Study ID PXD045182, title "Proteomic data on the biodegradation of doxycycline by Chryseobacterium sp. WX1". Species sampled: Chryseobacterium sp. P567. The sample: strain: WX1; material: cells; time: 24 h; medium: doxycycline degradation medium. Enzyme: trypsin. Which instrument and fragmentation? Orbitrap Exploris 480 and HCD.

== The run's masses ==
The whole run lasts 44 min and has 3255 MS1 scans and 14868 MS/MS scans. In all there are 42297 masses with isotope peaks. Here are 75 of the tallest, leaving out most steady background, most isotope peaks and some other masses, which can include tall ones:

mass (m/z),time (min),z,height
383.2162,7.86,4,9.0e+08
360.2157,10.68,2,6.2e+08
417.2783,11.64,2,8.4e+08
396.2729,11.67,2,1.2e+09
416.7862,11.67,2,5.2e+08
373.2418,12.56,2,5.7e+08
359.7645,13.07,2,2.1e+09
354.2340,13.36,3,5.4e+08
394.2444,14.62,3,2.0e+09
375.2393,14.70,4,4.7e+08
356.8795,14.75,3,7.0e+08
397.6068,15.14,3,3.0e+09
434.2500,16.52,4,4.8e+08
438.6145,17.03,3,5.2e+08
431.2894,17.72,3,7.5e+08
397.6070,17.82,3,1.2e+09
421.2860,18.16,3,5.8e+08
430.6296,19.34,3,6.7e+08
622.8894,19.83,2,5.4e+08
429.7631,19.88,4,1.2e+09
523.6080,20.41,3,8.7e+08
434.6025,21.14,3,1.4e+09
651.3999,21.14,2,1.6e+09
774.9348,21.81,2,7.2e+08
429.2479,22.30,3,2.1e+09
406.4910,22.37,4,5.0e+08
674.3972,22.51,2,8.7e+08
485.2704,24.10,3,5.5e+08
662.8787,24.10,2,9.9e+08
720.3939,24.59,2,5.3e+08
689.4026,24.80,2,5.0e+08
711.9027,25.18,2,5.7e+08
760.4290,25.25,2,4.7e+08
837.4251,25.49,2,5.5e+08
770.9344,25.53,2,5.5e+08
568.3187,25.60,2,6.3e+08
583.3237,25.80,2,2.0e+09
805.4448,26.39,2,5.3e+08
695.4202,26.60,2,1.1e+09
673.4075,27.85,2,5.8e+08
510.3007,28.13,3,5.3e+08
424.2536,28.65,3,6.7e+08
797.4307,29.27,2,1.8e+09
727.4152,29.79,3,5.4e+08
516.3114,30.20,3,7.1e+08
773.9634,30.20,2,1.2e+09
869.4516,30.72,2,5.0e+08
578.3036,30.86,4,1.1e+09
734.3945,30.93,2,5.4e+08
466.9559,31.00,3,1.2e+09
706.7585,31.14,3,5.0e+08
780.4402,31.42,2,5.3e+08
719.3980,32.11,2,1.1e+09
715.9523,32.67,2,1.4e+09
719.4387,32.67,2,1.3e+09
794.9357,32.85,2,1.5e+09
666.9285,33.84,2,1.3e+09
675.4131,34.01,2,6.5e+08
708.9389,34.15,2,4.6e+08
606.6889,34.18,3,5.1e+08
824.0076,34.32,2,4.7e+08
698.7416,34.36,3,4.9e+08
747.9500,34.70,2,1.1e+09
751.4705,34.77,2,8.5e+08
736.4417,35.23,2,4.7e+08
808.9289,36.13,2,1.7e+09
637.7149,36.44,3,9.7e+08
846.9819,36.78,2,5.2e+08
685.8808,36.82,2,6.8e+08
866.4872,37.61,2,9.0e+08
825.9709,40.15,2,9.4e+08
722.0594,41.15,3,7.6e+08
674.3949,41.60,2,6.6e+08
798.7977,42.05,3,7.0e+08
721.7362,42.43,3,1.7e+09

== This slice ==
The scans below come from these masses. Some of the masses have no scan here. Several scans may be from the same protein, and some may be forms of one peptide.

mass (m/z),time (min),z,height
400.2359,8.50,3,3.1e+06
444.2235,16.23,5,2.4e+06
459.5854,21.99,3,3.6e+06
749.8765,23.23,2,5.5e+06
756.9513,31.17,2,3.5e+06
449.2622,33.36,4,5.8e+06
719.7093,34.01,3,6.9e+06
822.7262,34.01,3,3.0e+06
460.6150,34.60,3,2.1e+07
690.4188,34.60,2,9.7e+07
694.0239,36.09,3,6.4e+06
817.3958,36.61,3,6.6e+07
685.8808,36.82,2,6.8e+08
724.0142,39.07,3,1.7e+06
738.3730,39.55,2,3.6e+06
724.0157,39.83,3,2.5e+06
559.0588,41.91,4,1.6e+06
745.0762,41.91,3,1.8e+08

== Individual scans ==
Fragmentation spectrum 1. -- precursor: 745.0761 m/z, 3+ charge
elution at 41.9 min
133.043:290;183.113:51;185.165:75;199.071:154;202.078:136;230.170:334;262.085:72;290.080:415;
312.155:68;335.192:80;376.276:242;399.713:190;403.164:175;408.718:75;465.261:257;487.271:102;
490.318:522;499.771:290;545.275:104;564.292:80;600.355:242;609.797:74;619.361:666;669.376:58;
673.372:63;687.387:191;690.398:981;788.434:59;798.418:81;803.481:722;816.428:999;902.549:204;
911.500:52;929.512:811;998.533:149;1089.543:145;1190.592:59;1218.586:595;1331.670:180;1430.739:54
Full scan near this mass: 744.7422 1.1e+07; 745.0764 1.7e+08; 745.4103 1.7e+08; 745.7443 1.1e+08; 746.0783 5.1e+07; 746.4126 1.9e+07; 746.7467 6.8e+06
Annotation: 133.043 Imm-C(cam), 230.170 intact tag, 262.085 internal-C[+57.0215]E-28, 290.080 internal-C[+57.0215]E, 376.276 y1, 403.164 internal-EIC[+57.0215], 487.271 b2, 490.318 y2, 600.355 b3, 619.361 y3, 669.376 b4-18, 673.372 y4-17, 687.387 b4, 690.398 y4, 788.434 a5, 798.418 b5-18, 803.481 y5, 816.428 b5, 902.549 y6, 911.500 b6-18, 929.512 b6, 1089.543 b7, 1190.592 a8, 1218.586 b8, 1331.670 b9, 1430.739 b10
Sequence: [+229.1629]-EQLSEIC[+57.0215]ELVIAENK[+229.1629] [0.99]

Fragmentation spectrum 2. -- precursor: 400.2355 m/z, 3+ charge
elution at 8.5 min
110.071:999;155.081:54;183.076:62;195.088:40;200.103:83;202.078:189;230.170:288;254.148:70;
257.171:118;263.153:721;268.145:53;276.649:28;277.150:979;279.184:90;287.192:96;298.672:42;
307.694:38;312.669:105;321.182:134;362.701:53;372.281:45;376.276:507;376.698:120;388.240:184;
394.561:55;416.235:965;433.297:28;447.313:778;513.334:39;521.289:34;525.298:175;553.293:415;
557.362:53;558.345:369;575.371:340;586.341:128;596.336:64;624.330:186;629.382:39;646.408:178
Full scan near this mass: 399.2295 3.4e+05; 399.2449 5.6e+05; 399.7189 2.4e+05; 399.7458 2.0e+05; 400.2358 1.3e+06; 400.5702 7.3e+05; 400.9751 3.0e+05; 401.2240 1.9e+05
Annotation: 110.071 Imm-H, 200.103 internal-AQ, 230.170 intact tag, 268.145 b3-18(2+), 277.150 b3(2+), 287.192 b1, 312.669 b4(2+), 376.276 y1, 376.698 b5(2+), 388.240 a2, 394.561 prec-17(3+), 416.235 b2, 447.313 y2, 525.298 a3, 553.293 b3, 557.362 y3-18, 558.345 y3-17, 575.371 y3, 596.336 a4, 624.330 b4, 629.382 y4-17, 646.408 y4
Sequence: [+229.1629]-GEHAQAK[+229.1629] [0.99]

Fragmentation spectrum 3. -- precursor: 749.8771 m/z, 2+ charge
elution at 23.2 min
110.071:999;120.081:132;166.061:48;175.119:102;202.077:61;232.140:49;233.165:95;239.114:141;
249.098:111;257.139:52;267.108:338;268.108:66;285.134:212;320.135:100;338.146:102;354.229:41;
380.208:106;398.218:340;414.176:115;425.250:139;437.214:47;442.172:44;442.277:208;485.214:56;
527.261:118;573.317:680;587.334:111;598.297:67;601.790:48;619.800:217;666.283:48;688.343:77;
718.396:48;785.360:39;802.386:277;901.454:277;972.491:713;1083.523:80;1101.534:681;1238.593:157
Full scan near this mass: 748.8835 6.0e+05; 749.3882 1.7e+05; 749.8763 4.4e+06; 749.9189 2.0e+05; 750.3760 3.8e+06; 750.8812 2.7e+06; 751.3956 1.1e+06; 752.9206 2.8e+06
Annotation: 110.071 Imm-H, 120.081 Imm-F, 175.119 y1, 232.140 y2, 233.165 a2, 239.114 internal-HE-28, 249.098 internal-HE-18, 257.139 internal-FH-28, 267.108 internal-HE, 285.134 internal-FH, 320.135 internal-HEA-18, 338.146 internal-HEA, 380.208 b3-18, 398.218 b3, 414.176 internal-FHE, 425.250 y4-17, 437.214 internal-HEAV, 442.277 y4, 485.214 internal-FHEA, 527.261 b4, 573.317 y5, 598.297 b5, 619.800 y11(2+), 688.343 y6, 785.360 y7-17, 802.386 y7, 901.454 y8, 972.491 y9, 1083.523 y10-18, 1101.534 y10, 1238.593 y11
Sequence: IFHEAVNDMPLGR [0.99]

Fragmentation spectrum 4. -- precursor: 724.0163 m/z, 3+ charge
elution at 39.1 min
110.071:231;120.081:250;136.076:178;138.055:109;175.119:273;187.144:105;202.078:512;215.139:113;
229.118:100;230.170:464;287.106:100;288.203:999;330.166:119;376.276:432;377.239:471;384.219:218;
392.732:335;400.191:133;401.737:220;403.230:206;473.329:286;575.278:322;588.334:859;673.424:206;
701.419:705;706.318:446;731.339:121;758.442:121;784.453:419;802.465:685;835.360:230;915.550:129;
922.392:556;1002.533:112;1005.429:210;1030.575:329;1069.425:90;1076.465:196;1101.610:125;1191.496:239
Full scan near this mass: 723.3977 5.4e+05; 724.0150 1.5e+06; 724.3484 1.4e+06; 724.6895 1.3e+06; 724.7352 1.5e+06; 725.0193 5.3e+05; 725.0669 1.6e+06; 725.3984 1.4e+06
Annotation: 120.081 Imm-F, 175.119 y1, 187.144 internal-LT-28, 215.139 internal-LT, 229.118 internal-ID, 230.170 intact tag, 288.203 y2, 330.166 internal-TID, 377.239 b1, 403.230 y3, 575.278 y5, 588.334 b3, 673.424 a4, 701.419 b4, 706.318 y6, 784.453 b5-18, 802.465 b5, 835.360 y7, 915.550 b6, 922.392 y8, 1005.429 y9-64, 1030.575 b7, 1069.425 y9, 1076.465 y10-64, 1101.610 b8, 1191.496 y11-64
Sequence: [+229.1629]-FPNLTIDAM[+15.9949]SEMGDDLR [0.99]

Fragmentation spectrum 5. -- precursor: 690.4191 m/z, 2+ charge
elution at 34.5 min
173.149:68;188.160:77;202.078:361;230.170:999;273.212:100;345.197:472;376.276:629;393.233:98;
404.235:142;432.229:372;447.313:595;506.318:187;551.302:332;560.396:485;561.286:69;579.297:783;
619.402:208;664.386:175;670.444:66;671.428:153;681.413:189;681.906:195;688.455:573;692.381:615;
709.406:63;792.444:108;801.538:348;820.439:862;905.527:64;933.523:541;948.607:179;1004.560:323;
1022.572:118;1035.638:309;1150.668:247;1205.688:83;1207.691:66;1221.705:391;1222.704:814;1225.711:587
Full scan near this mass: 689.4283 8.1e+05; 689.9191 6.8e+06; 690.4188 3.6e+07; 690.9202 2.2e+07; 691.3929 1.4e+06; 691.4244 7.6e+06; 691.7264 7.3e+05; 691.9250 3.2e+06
Annotation: 230.170 intact tag, 345.197 b1, 376.276 y1, 404.235 a2, 432.229 b2, 447.313 y2, 551.302 a3, 560.396 y3, 561.286 b3-18, 579.297 b3, 664.386 a4, 670.444 y4-18, 671.428 y4-17, 681.413 prec-18(2+), 681.906 prec-17(2+), 688.455 y4, 692.381 b4, 792.444 a5, 801.538 y5, 820.439 b5, 905.527 a6, 933.523 b6, 948.607 y6, 1004.560 b7, 1035.638 y7
Sequence: [+229.1629]-DSFIQLAK[+229.1629] [0.99]

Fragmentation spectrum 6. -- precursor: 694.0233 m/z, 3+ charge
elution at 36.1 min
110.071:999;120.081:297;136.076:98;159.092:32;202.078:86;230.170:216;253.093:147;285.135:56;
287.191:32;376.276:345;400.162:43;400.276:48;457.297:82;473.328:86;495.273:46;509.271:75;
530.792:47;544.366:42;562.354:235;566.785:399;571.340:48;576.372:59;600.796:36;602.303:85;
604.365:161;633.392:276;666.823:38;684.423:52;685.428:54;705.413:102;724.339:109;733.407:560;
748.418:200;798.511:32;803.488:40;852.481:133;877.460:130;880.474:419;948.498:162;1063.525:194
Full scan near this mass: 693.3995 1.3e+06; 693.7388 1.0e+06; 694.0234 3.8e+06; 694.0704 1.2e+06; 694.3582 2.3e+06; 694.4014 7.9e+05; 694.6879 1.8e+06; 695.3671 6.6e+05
Annotation: 110.071 Imm-H, 120.081 Imm-F, 159.092 Imm-W, 230.170 intact tag, 253.093 internal-HD, 285.135 internal-FH, 287.191 b1, 376.276 y1, 400.162 internal-FHD, 400.276 b2, 457.297 b3, 509.271 b7(2+), 562.354 y2, 566.785 b8(2+), 576.372 a4, 600.796 y8(2+), 602.303 b9(2+), 604.365 b4, 633.392 y3, 666.823 b10(2+), 705.413 a5, 724.339 b11(2+), 733.407 b5, 748.418 y4, 852.481 a6, 877.460 y5, 880.474 b6, 948.498 y6, 1063.525 y7
Sequence: [+229.1629]-GIGFEFHDAEDAWK[+229.1629] [0.99]

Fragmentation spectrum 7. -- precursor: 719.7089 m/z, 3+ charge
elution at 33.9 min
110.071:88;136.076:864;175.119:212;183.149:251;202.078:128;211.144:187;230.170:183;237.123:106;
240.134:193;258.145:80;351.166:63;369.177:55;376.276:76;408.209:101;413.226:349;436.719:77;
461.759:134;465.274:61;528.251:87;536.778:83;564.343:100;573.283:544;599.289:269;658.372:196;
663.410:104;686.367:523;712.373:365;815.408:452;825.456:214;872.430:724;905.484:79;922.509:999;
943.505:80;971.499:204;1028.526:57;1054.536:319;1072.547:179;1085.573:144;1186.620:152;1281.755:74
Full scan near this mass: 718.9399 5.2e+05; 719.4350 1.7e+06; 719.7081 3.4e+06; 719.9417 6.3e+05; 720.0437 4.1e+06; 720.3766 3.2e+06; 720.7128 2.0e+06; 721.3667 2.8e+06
Annotation: 110.071 Imm-H, 136.076 Imm-Y, 175.119 y1, 183.149 internal-PL-28, 211.144 internal-PL, 230.170 intact tag, 240.134 internal-GVT-18, 258.145 internal-GVT, 413.226 y3, 461.759 y8(2+), 528.251 y4, 573.283 b4, 599.289 y5, 658.372 a5, 686.367 b5, 712.373 y6, 815.408 b6, 825.456 y7, 872.430 b7, 905.484 y8-17, 922.509 y8, 943.505 a8, 971.499 b8, 1054.536 b9-18, 1072.547 b9, 1085.573 y9, 1186.620 y10
Sequence: [+229.1629]-DNGGIEGVTYPLLADTHR [0.99]

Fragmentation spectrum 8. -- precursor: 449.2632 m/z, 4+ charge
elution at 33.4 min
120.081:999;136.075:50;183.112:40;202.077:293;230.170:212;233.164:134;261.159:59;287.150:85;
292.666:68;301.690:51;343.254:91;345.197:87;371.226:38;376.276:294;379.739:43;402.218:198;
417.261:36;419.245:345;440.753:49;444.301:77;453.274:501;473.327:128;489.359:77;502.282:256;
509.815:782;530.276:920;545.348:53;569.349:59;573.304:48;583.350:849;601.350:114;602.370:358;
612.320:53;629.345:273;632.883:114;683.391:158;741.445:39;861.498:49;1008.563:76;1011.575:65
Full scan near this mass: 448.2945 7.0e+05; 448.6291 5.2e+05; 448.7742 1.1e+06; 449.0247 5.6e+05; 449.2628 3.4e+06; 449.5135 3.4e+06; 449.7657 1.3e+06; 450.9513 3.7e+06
Annotation: 120.081 Imm-F, 230.170 intact tag, 233.164 internal-FL-28, 261.159 internal-FL, 301.690 y3(2+), 345.197 b1, 371.226 y4-17(2+), 376.276 y1, 379.739 y4(2+), 402.218 b2, 417.261 internal-LFR, 453.274 y5(2+), 502.282 a3, 509.815 y6(2+), 530.276 b3, 583.350 y7(2+), 601.350 a4, 602.370 y3, 612.320 b4-17, 629.345 b4, 632.883 y8(2+), 741.445 y4-17
Sequence: [+229.1629]-DGQVFLFRPEK[+229.1629] [0.99]

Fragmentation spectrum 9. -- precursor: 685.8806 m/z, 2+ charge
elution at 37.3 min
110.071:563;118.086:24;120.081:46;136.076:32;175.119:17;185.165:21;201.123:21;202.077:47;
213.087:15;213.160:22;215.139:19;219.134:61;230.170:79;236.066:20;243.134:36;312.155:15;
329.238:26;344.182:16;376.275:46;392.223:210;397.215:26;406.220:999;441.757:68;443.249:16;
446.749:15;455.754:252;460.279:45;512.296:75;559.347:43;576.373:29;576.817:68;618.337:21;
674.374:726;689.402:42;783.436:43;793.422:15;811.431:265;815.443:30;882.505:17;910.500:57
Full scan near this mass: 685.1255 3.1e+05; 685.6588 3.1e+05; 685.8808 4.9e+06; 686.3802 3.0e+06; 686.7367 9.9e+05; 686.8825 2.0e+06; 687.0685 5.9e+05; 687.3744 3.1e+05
Annotation: 110.071 Imm-H, 118.086 y1, 185.165 internal-VL-28, 201.123 y2-18, 213.160 internal-VL, 215.139 internal-LE-28, 219.134 y2, 230.170 intact tag, 243.134 internal-LE, 329.238 b1, 344.182 internal-LET, 397.215 b5-18(2+), 406.220 b5(2+), 443.249 y4-18, 446.749 b6-18(2+), 455.754 b6(2+), 460.279 b2, 512.296 b7(2+), 559.347 b3, 576.817 b8(2+), 618.337 b9-18(2+), 674.374 b4, 783.436 a5, 793.422 b5-18, 811.431 b5, 882.505 a6, 910.500 b6
Sequence: [+229.1629]-VMVDHVLETV [0.99]

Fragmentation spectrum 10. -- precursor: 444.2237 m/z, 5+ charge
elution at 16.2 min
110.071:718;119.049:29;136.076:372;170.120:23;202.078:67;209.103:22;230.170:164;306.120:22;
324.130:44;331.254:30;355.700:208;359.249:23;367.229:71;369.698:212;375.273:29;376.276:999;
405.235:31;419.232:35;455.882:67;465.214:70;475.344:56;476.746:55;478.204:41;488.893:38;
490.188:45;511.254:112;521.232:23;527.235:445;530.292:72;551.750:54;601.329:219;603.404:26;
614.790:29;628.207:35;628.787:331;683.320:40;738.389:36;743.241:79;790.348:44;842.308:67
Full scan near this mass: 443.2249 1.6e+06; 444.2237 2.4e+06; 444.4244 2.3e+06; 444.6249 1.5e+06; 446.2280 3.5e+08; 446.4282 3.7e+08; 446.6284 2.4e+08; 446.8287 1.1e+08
Annotation: 110.071 Imm-H, 136.076 Imm-Y, 209.103 internal-AH, 230.170 intact tag, 324.130 internal-HAD, 359.249 y1-17, 367.229 b1, 369.698 b4(2+), 376.276 y1, 419.232 b5(2+), 465.214 b10(3+), 475.344 y2, 476.746 b6(2+), 488.893 b11(3+), 527.235 b12(3+), 530.292 b2, 601.329 b3, 628.787 b9(2+), 738.389 b4, 790.348 b12(2+)
Sequence: [+229.1629]-HYAHVDC[+57.0215]SGHADYVK[+229.1629] [0.75]

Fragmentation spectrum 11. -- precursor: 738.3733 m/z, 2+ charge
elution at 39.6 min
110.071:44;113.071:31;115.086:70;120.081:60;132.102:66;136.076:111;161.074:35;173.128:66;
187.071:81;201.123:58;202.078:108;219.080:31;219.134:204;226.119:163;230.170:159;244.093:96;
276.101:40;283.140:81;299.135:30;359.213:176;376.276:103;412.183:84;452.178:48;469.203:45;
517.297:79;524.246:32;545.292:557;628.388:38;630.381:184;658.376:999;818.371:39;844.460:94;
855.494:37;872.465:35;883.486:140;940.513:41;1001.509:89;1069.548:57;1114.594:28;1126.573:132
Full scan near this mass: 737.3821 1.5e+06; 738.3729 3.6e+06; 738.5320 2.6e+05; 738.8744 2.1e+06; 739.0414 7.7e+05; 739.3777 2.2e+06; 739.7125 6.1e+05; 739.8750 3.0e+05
Annotation: 132.102 y1, 187.071 internal-GE, 201.123 y2-18, 219.080 internal-MS, 219.134 y2, 226.119 internal-PQ, 230.170 intact tag, 244.093 internal-GEG, 276.101 internal-GMS, 283.140 internal-PQG, 359.213 b1, 412.183 internal-PQGE, 469.203 internal-PQGEG, 517.297 a2, 545.292 b2, 630.381 a3, 658.376 b3, 818.371 y8, 855.494 a5, 883.486 b5, 940.513 b6, 1069.548 b7, 1126.573 b8
Sequence: [+229.1629]-EWIPQGEGMSL [0.99]

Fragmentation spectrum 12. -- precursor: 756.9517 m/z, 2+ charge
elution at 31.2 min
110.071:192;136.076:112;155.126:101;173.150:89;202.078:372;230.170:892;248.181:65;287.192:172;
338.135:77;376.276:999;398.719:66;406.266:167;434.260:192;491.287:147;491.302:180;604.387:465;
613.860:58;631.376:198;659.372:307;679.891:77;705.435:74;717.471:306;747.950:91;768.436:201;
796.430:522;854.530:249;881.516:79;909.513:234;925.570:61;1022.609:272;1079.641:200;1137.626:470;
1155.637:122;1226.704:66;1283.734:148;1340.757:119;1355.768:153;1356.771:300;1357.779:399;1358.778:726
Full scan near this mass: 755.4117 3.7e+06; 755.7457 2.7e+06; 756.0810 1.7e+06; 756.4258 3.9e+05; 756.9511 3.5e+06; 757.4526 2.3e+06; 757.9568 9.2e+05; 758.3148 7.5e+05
Annotation: 110.071 Imm-H, 230.170 intact tag, 287.192 b1, 376.276 y1, 398.719 b6(2+), 406.266 a2, 434.260 b2, 491.302 y2, 604.387 y3, 613.860 y9(2+), 631.376 a5, 659.372 b5, 717.471 y4, 747.950 prec-18(2+), 768.436 a6, 796.430 b6, 854.530 y5, 881.516 a7, 909.513 b7, 925.570 y6, 1079.641 y8, 1137.626 b9, 1226.704 y9
Sequence: [+229.1629]-GFGPAHILDK[+229.1629] [0.50]; [+229.1629]-GFGPAHIIDK[+229.1629] [0.50]
I/L variants: identical fragment masses.

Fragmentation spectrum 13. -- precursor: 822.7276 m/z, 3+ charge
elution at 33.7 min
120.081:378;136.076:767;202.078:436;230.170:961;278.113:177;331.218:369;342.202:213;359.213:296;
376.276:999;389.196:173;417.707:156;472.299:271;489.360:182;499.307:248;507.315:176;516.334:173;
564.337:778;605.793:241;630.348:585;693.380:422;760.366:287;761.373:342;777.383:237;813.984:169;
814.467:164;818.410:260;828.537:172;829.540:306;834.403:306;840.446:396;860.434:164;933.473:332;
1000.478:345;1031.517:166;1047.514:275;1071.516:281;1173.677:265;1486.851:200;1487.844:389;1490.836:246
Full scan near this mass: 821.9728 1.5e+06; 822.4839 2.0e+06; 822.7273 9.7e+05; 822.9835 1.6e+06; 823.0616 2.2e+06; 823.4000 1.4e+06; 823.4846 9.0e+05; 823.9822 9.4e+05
Annotation: 120.081 Imm-F, 136.076 Imm-Y, 230.170 intact tag, 278.113 internal-NY, 331.218 b1, 376.276 y1, 499.307 b3, 507.315 y2, 564.337 y3, 630.348 b4, 693.380 y4, 777.383 b5, 834.403 b6, 840.446 y5, 933.473 b7, 1000.478 y6, 1047.514 b8, 1071.516 y7
Sequence: [+229.1629]-TPAMM[+15.9949]GVNYGQAC[+57.0215]FEGMK[+229.1629] [0.99]

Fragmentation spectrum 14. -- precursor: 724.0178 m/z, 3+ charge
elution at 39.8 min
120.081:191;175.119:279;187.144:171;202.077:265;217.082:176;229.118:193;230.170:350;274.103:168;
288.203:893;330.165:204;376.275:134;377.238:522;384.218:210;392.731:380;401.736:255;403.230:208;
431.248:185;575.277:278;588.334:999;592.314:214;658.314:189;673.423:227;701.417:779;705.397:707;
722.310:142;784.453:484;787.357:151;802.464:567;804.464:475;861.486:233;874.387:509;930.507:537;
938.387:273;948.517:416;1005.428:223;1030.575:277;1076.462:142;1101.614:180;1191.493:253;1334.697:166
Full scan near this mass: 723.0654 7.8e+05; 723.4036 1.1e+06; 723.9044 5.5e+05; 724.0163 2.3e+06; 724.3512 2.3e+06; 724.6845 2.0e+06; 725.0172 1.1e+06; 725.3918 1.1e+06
The same precursor as scan 4. A modification may sit on another residue here, which would move the fragments between the two sites. The peaks in common include scan 4's b4, b5, b7, b8, y1, y2, y3 and y5.
Annotation: 120.081 Imm-F, 175.119 y1, 217.082 internal-SE, 229.118 internal-ID, 230.170 intact tag, 288.203 y2, 330.165 internal-TID, 377.238 b1, 403.230 y3, 575.277 y5, 588.334 b3, 658.314 y6-64, 673.423 a4, 701.417 b4, 722.310 y6, 784.453 b5-18, 787.357 y7-64, 802.464 b5, 874.387 y8-64, 938.387 y8, 1005.428 y9-64, 1030.575 b7, 1076.462 y10-64, 1101.614 b8, 1191.493 y11-64
Sequence: [+229.1629]-FPNLTIDAMSEM[+15.9949]GDDLR [0.99]

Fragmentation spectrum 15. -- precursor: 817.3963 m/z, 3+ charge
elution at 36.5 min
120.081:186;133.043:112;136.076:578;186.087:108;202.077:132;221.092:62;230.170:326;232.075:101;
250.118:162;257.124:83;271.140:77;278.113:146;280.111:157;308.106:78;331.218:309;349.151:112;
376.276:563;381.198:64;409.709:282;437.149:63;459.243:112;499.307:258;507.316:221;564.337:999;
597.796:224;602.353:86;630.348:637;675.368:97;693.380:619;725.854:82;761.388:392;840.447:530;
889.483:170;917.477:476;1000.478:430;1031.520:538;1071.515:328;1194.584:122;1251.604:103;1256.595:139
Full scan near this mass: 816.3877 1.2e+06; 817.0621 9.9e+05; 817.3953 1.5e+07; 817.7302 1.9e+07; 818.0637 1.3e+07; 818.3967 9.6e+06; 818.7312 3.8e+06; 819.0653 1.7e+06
Against scan 13, the neutral mass is about 15.99 Da lighter. Shared peaks include scan 13's b4, y1, y2, y3, y4, y5, y6 and y7. Shifted by that mass: scan 13's b5 to 761.388, b7 to 917.477, b8 to 1031.520.
Annotation: 120.081 Imm-F, 133.043 Imm-C(cam), 136.076 Imm-Y, 186.087 internal-GQ, 221.092 internal-YG, 230.170 intact tag, 232.075 internal-AC[+57.0215], 250.118 internal-NY-28, 257.124 internal-GQA, 271.140 internal-GVN, 278.113 internal-NY, 280.111 internal-C[+57.0215]F-28, 308.106 internal-C[+57.0215]F, 331.218 b1, 349.151 internal-YGQ, 376.276 y1, 437.149 internal-C[+57.0215]FE, 499.307 b3, 507.316 y2, 564.337 y3, 602.353 a4, 630.348 b4, 675.368 y4-18, 693.380 y4, 761.388 b5, 840.447 y5, 889.483 a7, 917.477 b7, 1000.478 y6, 1031.520 b8, 1071.515 y7, 1194.584 b9, 1251.604 b10, 1256.595 y9
Sequence: [+229.1629]-TPAMMGVNYGQAC[+57.0215]FEGMK[+229.1629] [0.99]

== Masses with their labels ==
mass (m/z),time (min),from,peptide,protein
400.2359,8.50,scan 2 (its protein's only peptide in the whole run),[+229.1629]-GEHAQAK[+229.1629],rfbC (rests on one peptide)
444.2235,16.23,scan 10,[+229.1629]-HYAHVDC[+57.0215]SGHADYVK[+229.1629] (uncertain),-
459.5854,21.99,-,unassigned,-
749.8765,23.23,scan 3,IFHEAVNDMPLGR,Thioredoxin peroxidase (A0A411DT93)
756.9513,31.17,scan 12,[+229.1629]-GFGPAHILDK[+229.1629] (I or L uncertain),Aminotransferase class I/II-fold pyridoxal phosphate-dependent enzyme (A0A411DN26)
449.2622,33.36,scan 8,[+229.1629]-DGQVFLFRPEK[+229.1629],Branched-chain-amino-acid aminotransferase (A0A411DT64)
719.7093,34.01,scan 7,[+229.1629]-DNGGIEGVTYPLLADTHR,Thioredoxin peroxidase (A0A411DT93)
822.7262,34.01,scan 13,[+229.1629]-TPAMM[+15.9949]GVNYGQAC[+57.0215]FEGMK[+229.1629],Branched-chain-amino-acid aminotransferase (A0A411DT64)
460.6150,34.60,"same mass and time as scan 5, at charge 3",[+229.1629]-DSFIQLAK[+229.1629],Branched-chain-amino-acid aminotransferase (A0A411DT64)
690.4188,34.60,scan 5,[+229.1629]-DSFIQLAK[+229.1629],Branched-chain-amino-acid aminotransferase (A0A411DT64)
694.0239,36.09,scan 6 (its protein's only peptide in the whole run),[+229.1629]-GIGFEFHDAEDAWK[+229.1629],Nucleoside triphosphate pyrophosphohydrolase (A0A411DPK4) (rests on one peptide)
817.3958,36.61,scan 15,[+229.1629]-TPAMMGVNYGQAC[+57.0215]FEGMK[+229.1629],Branched-chain-amino-acid aminotransferase (A0A411DT64)
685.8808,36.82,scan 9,[+229.1629]-VMVDHVLETV,Branched-chain-amino-acid aminotransferase (A0A411DT64)
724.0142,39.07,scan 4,[+229.1629]-FPNLTIDAM[+15.9949]SEMGDDLR,Thioredoxin peroxidase (A0A411DT93)
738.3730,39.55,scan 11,[+229.1629]-EWIPQGEGMSL,Branched-chain-amino-acid aminotransferase (A0A411DT64)
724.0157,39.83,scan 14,[+229.1629]-FPNLTIDAMSEM[+15.9949]GDDLR,Thioredoxin peroxidase (A0A411DT93)
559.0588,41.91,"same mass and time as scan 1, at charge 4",[+229.1629]-EQLSEIC[+57.0215]ELVIAENK[+229.1629],Aminotransferase class I/II-fold pyridoxal phosphate-dependent enzyme (A0A411DN26)
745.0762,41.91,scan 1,[+229.1629]-EQLSEIC[+57.0215]ELVIAENK[+229.1629],Aminotransferase class I/II-fold pyridoxal phosphate-dependent enzyme (A0A411DN26)

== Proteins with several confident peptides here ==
- Scans 1 and 12: 2 peptides of Aminotransferase class I/II-fold pyridoxal phosphate-dependent enzyme (EU348_11375, A0A411DN26, Chryseobacterium indologenes). These scans cover residues 184-198 and 258-267 of its 417 residues.
- Scans 3, 4, 7 and 14: 3 peptides of Thioredoxin peroxidase (EU348_21310, A0A411DT93, Chryseobacterium indologenes). These scans cover residues 8-24, 92-109 and 151-163 of its 210 residues.
- Scans 5, 8, 9, 11, 13 and 15: 5 peptides of Branched-chain-amino-acid aminotransferase (EU348_21215, A0A411DT64, Chryseobacterium indologenes). These scans cover residues 53-70, 76-86, 121-131, 255-262 and 347-356 of its 356 residues.